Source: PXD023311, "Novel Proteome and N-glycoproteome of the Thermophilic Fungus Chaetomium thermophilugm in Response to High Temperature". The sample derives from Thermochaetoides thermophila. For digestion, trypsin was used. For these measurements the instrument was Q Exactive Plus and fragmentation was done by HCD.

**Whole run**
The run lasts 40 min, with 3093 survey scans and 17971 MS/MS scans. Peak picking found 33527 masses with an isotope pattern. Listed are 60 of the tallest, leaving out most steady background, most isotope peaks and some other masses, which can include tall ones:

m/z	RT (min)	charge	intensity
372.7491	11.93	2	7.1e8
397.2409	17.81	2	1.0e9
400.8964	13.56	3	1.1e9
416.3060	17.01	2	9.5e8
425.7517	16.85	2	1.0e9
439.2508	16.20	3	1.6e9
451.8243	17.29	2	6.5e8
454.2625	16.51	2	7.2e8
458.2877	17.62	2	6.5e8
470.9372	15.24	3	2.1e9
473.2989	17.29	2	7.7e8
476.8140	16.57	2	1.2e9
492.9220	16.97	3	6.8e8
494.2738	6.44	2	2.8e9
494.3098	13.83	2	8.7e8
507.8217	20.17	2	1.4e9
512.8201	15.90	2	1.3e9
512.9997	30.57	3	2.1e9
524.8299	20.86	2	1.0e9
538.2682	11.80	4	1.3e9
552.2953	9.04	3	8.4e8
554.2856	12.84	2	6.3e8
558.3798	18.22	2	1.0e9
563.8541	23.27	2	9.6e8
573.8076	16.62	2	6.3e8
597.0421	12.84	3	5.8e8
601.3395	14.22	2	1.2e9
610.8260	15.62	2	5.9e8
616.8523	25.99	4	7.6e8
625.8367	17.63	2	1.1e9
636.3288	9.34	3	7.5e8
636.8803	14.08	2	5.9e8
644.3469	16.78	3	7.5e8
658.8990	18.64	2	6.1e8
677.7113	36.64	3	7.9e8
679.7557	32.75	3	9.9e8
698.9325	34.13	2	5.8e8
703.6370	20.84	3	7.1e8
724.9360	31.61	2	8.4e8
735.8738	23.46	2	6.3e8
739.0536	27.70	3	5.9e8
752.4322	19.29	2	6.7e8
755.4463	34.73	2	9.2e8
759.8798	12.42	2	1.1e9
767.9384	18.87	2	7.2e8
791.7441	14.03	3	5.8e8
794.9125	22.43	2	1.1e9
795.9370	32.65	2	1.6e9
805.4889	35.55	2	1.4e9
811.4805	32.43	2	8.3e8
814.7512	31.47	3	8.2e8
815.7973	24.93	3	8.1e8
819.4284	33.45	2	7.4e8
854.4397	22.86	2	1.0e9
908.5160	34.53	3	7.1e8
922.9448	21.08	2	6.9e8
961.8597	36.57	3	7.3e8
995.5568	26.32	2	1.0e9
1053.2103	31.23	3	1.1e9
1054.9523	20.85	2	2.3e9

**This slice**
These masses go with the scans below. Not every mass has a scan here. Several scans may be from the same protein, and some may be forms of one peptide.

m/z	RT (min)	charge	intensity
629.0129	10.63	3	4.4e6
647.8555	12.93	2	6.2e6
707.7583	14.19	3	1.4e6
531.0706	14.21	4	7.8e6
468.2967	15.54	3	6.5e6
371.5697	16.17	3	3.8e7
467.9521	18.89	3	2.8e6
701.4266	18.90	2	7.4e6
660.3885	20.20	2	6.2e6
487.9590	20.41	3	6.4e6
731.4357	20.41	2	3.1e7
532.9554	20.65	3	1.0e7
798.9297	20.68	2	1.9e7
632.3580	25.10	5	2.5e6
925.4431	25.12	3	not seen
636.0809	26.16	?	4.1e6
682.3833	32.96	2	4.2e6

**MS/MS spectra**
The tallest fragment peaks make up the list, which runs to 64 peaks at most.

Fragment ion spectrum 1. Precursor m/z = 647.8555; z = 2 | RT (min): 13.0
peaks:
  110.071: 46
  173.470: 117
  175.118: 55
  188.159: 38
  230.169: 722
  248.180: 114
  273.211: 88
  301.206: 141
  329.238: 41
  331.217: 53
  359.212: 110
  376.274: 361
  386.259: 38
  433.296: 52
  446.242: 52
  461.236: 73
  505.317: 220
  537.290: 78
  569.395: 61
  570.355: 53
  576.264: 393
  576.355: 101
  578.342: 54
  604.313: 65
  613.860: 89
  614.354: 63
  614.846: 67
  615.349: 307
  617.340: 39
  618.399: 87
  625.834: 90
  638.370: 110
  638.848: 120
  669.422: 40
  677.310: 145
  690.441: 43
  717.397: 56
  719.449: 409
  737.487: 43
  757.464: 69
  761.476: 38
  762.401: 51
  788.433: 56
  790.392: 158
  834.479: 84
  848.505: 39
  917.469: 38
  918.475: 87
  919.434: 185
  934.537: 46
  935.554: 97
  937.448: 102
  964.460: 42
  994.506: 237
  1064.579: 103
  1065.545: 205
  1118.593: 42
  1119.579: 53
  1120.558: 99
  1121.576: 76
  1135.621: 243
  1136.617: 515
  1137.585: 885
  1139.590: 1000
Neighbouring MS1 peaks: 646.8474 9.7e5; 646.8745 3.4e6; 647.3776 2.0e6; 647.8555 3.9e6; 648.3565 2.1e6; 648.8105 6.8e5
Leading candidate: (+229.16)-AC(+57.02)DTIEK(+229.16) (99%)
Peak annotations:
230.169: tag ion
719.449: y4
576.264: b3
376.274: y1
994.506: y6
505.317: y2
919.434: b6
790.392: b5
677.310: b4
301.206: b1
638.848: precursor-H2O^2+
273.211: a1
618.399: y3
834.479: y5
461.236: b2
762.401: a5
Likely co-fragmented peptide: (+229.16)-ESSALAEK(+229.16), charge 2, m/z 646.87; its peaks: b2 446.242, y3 576.355, b4 604.313, b5 717.397, b6 788.433, b7 917.469, y7 934.537

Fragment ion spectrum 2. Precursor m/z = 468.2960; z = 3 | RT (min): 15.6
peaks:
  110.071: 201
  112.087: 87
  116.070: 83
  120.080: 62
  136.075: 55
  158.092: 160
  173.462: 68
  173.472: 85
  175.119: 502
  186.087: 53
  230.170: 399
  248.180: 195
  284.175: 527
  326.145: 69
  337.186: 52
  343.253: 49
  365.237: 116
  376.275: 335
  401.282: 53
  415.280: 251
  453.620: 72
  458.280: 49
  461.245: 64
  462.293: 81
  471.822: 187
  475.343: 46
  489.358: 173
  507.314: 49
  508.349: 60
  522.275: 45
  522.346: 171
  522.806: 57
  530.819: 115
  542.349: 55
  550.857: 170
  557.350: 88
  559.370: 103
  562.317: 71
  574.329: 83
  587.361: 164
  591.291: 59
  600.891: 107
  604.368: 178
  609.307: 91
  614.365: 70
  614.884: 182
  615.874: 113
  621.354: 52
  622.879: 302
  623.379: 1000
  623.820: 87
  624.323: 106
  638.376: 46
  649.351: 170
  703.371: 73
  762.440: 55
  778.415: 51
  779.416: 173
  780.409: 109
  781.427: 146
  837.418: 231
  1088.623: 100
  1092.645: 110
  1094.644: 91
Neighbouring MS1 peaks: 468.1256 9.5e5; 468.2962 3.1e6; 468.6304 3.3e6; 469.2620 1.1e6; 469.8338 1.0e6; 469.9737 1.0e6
Leading candidate: (+229.16)-LK(+229.16)ELTGQR (99%)
Peak annotations:
175.119: y1
230.170: tag ion
415.280: b3^2+
471.822: b4^2+
614.884: b7^2+
522.346: b5^2+
550.857: b6^2+
158.092: y1-NH3
530.819: y7^2+
112.087: immonium R-NH3
574.329: y5
462.293: precursor-H2O^3+
703.371: y6
461.245: y4
343.253: b1

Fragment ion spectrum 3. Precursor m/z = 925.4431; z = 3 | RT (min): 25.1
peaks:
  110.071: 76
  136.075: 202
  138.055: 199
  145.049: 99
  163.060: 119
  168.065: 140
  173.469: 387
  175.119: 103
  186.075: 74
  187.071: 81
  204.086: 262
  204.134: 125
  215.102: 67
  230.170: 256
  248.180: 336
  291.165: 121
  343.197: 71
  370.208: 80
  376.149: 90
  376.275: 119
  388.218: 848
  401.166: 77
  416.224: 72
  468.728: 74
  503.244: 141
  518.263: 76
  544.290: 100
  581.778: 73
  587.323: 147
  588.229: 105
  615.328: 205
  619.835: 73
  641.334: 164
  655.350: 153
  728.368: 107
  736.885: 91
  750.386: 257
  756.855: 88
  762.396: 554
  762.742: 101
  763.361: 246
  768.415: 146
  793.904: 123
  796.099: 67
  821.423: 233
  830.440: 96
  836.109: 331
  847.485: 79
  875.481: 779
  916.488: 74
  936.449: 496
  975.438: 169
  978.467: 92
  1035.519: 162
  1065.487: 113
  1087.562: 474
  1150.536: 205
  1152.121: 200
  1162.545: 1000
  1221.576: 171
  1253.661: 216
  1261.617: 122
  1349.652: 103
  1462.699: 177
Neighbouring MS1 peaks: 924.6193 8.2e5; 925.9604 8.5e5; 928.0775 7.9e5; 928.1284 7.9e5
Leading candidate: (+229.16)-EDLYADVDAQYVPSSYSPQPSGR as its M+1 isotope (99%)
Peak annotations:
1162.545: y11
936.449: b6
750.386: b4
230.170: tag ion
821.423: b5
1150.536: b8
136.075: immonium Y
1221.576: b9
641.334: y6
1035.519: b7
587.323: b3
1261.617: y12
1065.487: y10
728.368: y7
1349.652: b10
175.119: y1
978.467: y9
401.166: ADVD internal
581.778: y11^2+
416.224: y4

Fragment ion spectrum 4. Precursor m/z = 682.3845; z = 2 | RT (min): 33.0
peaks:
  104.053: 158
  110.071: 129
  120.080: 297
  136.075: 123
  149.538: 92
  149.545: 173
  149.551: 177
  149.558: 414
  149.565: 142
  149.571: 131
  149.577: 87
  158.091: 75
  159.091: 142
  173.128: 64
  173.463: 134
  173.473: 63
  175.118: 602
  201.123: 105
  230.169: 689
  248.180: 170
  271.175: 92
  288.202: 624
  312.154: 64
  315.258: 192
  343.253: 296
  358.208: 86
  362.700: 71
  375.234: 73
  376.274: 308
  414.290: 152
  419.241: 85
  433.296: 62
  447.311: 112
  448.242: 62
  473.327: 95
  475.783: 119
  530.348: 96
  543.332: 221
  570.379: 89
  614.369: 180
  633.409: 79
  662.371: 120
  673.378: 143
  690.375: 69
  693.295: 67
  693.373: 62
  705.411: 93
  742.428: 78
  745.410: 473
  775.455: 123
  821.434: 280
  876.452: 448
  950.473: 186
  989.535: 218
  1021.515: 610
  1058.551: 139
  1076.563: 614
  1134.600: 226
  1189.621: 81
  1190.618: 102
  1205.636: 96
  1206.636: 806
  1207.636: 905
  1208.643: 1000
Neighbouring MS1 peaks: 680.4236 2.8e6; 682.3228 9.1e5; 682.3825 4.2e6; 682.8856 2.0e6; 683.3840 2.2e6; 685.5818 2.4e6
Leading candidate: (+229.16)-LAEAMMLSLR (99%)
Peak annotations:
230.169: tag ion
288.202: y2
1076.563: b8
1021.515: y9
175.118: y1
745.410: b5
876.452: b6
343.253: b1
821.434: y7
543.332: b3
989.535: b7
315.258: a1
950.473: y8
614.369: b4
104.053: immonium M
414.290: b2
673.378: precursor-H2O^2+
1058.551: b8-H2O
201.123: LS internal
271.175: y2-NH3
358.208: y3-NH3
158.091: y1-NH3
375.234: y3
173.128: LS-CO internal

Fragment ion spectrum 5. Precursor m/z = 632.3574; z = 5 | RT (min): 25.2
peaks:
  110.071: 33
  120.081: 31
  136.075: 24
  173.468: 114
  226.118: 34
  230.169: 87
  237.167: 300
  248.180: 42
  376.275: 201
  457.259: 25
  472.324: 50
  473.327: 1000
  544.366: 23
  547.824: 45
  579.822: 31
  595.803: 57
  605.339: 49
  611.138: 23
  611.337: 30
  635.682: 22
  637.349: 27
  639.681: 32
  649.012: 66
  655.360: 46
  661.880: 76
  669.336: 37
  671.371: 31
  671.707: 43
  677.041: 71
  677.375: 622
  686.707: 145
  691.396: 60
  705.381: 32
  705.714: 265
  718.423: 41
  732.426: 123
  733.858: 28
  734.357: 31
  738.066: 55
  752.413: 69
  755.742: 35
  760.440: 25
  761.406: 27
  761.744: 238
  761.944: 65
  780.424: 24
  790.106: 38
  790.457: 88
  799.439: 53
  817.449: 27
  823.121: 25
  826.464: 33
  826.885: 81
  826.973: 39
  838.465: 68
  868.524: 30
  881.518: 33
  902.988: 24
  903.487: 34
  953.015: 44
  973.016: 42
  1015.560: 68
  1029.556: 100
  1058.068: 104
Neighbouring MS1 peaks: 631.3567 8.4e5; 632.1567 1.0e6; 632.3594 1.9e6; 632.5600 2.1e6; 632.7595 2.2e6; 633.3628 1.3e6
Leading candidate: (+229.16)-FVGSAVVGC(+57.02)K(+229.16)PDEM(+57.02)GIGPALAIPK(+229.16) (25%) / (+229.16)-FVGSAVVGC(+57.02)K(+229.16)PDE(+57.02)MGIGPALAIPK(+229.16) (5%) / anything else (70%)
The doubt is over which residue is modified.
Peak annotations, taking the likeliest candidate:
473.327: y2
237.167: y2^2+
376.275: y1
732.426: b10^2+
790.457: b6
230.169: tag ion
838.465: b12^2+
691.396: b5
738.066: y16^3+
799.439: y13^2+
790.106: y18^3+
903.487: b13^2+ M+1
226.118: GPA internal
120.081: immonium F
823.121: y19^3+
902.988: b13^2+

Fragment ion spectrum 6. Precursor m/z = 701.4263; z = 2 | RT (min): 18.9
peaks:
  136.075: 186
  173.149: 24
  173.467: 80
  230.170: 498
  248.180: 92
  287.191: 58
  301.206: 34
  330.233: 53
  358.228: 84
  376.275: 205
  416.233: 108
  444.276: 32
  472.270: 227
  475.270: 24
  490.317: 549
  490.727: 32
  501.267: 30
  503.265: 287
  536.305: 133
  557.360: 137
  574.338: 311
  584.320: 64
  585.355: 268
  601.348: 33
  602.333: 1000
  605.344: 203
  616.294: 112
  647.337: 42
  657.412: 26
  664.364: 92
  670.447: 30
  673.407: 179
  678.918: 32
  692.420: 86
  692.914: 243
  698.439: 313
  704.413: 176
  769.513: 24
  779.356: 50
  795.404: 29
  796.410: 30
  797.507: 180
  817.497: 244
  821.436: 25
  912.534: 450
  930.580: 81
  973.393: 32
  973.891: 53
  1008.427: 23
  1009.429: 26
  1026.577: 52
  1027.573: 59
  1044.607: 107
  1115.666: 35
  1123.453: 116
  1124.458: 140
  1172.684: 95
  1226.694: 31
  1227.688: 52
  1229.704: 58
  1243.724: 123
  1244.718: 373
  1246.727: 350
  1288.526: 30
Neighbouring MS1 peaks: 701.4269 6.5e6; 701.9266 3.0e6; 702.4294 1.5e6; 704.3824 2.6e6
Leading candidate: (+229.16)-GANILVDNK(+229.16) (99%)
Peak annotations:
490.317: y2
230.170: tag ion
912.534: b7
698.439: b5
585.355: b4
817.497: y5
692.914: precursor-NH3^2+
472.270: b3
376.275: y1
605.344: y3
797.507: b6
704.413: y4
557.360: a4
692.420: precursor-H2O^2+
358.228: b2
930.580: y6
1027.573: b8 M+1
287.191: b1
330.233: a2
1026.577: b8
1115.666: y8
444.276: a3
670.447: a5
769.513: a6

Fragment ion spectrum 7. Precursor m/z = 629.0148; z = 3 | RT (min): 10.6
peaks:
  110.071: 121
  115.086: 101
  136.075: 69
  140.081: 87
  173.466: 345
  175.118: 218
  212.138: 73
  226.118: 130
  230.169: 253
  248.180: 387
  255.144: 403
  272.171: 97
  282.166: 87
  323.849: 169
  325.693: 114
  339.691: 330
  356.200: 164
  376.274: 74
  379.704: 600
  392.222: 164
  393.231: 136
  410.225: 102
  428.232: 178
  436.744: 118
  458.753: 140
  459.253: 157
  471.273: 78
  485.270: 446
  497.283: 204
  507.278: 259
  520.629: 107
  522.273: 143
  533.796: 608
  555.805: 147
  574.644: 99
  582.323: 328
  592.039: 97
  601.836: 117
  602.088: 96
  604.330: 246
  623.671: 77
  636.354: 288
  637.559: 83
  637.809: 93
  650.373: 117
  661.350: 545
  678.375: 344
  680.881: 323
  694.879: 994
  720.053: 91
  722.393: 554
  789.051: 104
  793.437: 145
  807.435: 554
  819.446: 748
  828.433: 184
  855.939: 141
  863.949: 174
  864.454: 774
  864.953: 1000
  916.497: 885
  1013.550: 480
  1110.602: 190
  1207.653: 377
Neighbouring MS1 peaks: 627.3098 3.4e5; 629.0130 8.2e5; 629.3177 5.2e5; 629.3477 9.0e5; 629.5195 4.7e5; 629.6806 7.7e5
Leading candidate: (+229.16)-YERPPPPPPQPQPR (99%)
Peak annotations:
694.879: b10^2+
916.497: y8
819.446: y7
533.796: b7^2+
379.704: b4-NH3^2+
807.435: b12^2+
722.393: y6
661.350: b3-NH3
1013.550: y9
485.270: b6^2+
255.144: y2-NH3
1207.653: y11
678.375: b3
339.691: b3^2+
582.323: b8^2+
507.278: y9^2+
230.169: tag ion
604.330: y11^2+
175.118: y1
497.283: y4
1110.602: y10
428.232: b5-NH3^2+
459.253: y8^2+ M+1
555.805: y10^2+
522.273: b2
458.753: y8^2+
393.231: b1
226.118: PQ internal
436.744: b5^2+
410.225: y7^2+
272.171: y2
136.075: immonium Y

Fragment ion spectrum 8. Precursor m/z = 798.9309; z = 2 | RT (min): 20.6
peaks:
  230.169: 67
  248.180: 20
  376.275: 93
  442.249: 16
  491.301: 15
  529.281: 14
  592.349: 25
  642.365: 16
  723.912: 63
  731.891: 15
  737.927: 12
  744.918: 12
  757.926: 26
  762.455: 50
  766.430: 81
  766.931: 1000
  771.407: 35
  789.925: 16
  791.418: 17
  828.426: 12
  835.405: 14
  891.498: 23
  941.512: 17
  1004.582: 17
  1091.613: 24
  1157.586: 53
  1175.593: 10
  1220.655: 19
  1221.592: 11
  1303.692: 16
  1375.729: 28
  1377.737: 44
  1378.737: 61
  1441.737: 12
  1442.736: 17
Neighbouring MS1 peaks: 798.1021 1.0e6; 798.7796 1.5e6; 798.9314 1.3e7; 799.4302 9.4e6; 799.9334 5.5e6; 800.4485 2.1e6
Leading candidate: (+229.16)-M(+15.99)ESLEGLTDK(+229.16) (99%)
Peak annotations:
766.931: precursor-CH4SO^2+
376.275: y1
230.169: tag ion
1157.586: b9-CH4SO
762.455: y5
771.407: b5-CH4SO
592.349: y3
1091.613: y8
891.498: y6
1220.655: y9
1004.582: y7
941.512: b7-CH4SO
789.925: precursor-H2O^2+
442.249: b2-CH4SO
642.365: b4-CH4SO
491.301: y2
529.281: b3-CH4SO
835.405: b5
828.426: b6-CH4SO
1221.592: b9

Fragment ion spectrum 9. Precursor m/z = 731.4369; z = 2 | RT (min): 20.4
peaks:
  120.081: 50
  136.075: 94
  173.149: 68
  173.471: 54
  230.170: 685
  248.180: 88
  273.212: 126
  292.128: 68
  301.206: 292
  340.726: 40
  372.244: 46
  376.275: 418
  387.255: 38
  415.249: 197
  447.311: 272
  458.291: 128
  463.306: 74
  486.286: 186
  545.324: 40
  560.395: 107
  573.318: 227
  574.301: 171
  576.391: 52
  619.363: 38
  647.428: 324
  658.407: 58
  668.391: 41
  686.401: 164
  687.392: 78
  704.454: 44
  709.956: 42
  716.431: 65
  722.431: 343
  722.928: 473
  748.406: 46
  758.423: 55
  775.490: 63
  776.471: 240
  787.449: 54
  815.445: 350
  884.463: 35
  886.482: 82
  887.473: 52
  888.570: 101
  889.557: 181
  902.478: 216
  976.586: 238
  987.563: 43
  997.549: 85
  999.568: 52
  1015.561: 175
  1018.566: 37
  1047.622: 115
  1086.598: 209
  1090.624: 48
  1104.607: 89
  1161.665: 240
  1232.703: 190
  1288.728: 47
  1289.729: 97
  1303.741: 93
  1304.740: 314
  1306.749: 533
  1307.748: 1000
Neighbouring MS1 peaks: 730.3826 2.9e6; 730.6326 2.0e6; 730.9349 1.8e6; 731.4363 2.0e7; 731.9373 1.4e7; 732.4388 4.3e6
Leading candidate: (+229.16)-ANASLESLAK(+229.16) (99%)
Peak annotations:
230.170: tag ion
722.928: precursor-NH3^2+
376.275: y1
815.445: b6
722.431: precursor-H2O^2+
647.428: y4
301.206: b1
447.311: y2
776.471: y5
1161.665: y9
976.586: y7
573.318: b4
902.478: b7
1086.598: b9
415.249: b2
486.286: b3
889.557: y6
1015.561: b8
686.401: b5
458.291: a3
273.212: a1
1047.622: y8
560.395: y3
997.549: b8-H2O
658.407: a5
787.449: a6
987.563: a8
668.391: b5-H2O
545.324: a4
387.255: a2
884.463: b7-H2O

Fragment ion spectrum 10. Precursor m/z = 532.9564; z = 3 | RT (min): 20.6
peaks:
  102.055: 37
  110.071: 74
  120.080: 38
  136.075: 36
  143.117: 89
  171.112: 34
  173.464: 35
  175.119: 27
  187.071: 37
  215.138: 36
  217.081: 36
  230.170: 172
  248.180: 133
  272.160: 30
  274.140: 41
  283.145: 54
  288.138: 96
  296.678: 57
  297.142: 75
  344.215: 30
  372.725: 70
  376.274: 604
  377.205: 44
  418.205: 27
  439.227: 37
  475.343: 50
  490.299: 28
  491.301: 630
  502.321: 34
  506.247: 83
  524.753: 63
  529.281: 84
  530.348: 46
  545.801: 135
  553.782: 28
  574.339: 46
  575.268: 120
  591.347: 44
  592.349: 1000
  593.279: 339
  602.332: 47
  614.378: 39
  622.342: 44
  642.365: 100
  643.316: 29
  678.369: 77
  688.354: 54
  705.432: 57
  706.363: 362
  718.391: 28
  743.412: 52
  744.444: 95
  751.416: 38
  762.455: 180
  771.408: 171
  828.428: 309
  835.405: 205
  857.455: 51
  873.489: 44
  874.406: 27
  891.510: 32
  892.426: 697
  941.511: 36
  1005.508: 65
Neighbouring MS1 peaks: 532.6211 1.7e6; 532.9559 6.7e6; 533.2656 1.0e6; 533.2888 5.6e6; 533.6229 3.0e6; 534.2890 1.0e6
The same neutral mass as scan 8, at another charge and at about the same time. The peaks in common include that scan's b5, y1, y2, y3 and y5.
Leading candidate: (+229.16)-M(+15.99)ESLEGLTDK(+229.16) (99%)
Peak annotations:
592.349: y3
892.426: b6
491.301: y2
376.274: y1
706.363: b4
593.279: b3
828.428: b6-CH4SO
835.405: b5
762.455: y5
230.170: tag ion
771.408: b5-CH4SO
575.268: b3-H2O
642.365: b4-CH4SO
744.444: y5-H2O
143.117: GL-CO internal
529.281: b3-CH4SO
506.247: b2
678.369: a4
372.725: y5-H2O^2+
1005.508: b7
705.432: y4
296.678: y3^2+
688.354: b4-H2O
574.339: y3-H2O
873.489: y6-H2O
377.205: b1
187.071: EG internal
102.055: immonium E
215.138: LT internal
941.511: b7-CH4SO
217.081: ES internal
171.112: GL internal
344.215: y4-H2O^2+
272.160: GLT internal

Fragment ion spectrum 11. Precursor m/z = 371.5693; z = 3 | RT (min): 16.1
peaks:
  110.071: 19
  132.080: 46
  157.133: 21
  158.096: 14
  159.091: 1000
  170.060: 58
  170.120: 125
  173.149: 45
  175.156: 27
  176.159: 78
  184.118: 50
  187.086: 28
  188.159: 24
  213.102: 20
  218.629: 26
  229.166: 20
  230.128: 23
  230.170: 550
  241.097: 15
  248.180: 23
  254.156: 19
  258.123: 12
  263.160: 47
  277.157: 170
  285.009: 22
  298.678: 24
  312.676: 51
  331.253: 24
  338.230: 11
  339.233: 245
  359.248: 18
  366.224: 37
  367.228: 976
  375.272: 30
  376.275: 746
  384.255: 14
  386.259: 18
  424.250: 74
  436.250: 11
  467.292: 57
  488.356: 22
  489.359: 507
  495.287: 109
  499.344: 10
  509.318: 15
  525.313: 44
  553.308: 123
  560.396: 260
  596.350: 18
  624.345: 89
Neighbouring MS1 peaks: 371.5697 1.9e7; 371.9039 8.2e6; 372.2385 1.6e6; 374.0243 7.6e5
Leading candidate: no confident match

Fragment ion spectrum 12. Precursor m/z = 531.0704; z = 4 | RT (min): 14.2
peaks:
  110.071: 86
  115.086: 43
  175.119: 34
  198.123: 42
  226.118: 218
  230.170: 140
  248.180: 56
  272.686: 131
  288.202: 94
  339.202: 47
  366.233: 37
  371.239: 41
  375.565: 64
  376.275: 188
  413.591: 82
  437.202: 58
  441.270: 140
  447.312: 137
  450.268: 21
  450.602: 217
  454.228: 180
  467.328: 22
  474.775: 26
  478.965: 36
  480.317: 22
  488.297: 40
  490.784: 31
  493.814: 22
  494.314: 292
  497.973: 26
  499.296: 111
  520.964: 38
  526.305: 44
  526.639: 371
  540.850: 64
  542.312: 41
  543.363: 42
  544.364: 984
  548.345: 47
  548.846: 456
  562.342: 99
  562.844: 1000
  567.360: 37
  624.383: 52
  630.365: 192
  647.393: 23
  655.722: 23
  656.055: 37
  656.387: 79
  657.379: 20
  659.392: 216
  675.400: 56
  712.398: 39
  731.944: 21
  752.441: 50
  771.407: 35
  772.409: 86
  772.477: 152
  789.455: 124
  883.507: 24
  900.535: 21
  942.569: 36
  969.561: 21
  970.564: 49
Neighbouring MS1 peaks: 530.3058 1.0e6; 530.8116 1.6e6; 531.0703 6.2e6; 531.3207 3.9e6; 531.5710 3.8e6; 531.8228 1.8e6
Leading candidate: (+229.16)-ATLDK(+229.16)HPQLDPAK(+229.16) (99%)
Peak annotations:
562.844: b6^2+
544.364: y3
526.639: b10^3+
494.314: b5^2+
226.118: PQ internal
450.602: b8^3+
659.392: y4
630.365: b4
376.275: y1
454.228: PQLD internal
772.477: y5
230.170: tag ion
447.312: y2
272.686: y3^2+
789.455: b10^2+
499.296: y7^2+
110.071: immonium H
375.565: b6^3+
675.400: b8^2+
339.202: PQL internal
198.123: PQ-CO internal
488.297: b9^3+
490.784: y7-NH3^2+
497.973: y9^3+
883.507: y6-NH3
900.535: y6
731.944: b9^2+

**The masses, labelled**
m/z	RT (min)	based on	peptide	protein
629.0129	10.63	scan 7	(+229.16)-YERPPPPPPQPQPR	mitogen-activated protein kinase (G0S4H6)
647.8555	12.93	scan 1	(+229.16)-AC(+57.02)DTIEK(+229.16)	Importin N-terminal domain-containing protein (G0S0Y8)
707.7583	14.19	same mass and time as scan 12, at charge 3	(+229.16)-ATLDK(+229.16)HPQLDPAK(+229.16)	acetyl-CoA C-acyltransferase (G0S994)
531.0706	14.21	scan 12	(+229.16)-ATLDK(+229.16)HPQLDPAK(+229.16)	acetyl-CoA C-acyltransferase (G0S994)
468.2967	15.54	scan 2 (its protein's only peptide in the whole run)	(+229.16)-LK(+229.16)ELTGQR	PH domain-containing protein (G0S0E0) (rests on one peptide)
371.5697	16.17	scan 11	unknown	-
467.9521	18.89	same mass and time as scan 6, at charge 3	(+229.16)-GANILVDNK(+229.16)	mitogen-activated protein kinase (G0S4H6)
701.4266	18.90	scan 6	(+229.16)-GANILVDNK(+229.16)	mitogen-activated protein kinase (G0S4H6)
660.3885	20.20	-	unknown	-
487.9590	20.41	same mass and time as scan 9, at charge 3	(+229.16)-ANASLESLAK(+229.16)	acetyl-CoA C-acyltransferase (G0S994)
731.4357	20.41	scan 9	(+229.16)-ANASLESLAK(+229.16)	acetyl-CoA C-acyltransferase (G0S994)
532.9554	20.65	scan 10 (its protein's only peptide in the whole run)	(+229.16)-M(+15.99)ESLEGLTDK(+229.16)	NADH dehydrogenase-like protein (G0S1P3) (rests on one peptide)
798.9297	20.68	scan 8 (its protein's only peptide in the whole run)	(+229.16)-M(+15.99)ESLEGLTDK(+229.16)	NADH dehydrogenase-like protein (G0S1P3) (rests on one peptide)
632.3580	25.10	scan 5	(+229.16)-FVGSAVVGC(+57.02)K(+229.16)PDEM(+57.02)GIGPALAIPK(+229.16) (only a guess)	acetyl-CoA C-acyltransferase (G0S994), if the peptide is right
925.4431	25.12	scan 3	(+229.16)-EDLYADVDAQYVPSSYSPQPSGR as its M+1 isotope	mitogen-activated protein kinase (G0S4H6)
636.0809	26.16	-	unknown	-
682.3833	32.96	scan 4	(+229.16)-LAEAMMLSLR	Importin N-terminal domain-containing protein (G0S0Y8)

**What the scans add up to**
- Scans 1 and 4: 2 peptides of Importin N-terminal domain-containing protein (CTHT_0011710, G0S0Y8, Chaetomium thermophilum). These scans cover residues 487-493 and 765-774 of its 1054 residues.
- Scans 3, 6 and 7: 3 peptides of mitogen-activated protein kinase (CTHT_0022860, G0S4H6, Chaetomium thermophilum). These scans cover residues 131-153, 406-419 and 761-769 of its 902 residues.
- Scans 9 and 12: 2 peptides of acetyl-CoA C-acyltransferase (CTHT_0045020, G0S994, Chaetomium thermophilum). These scans cover residues 52-64 and 242-251 of its 419 residues. Scan 5 may belong here too.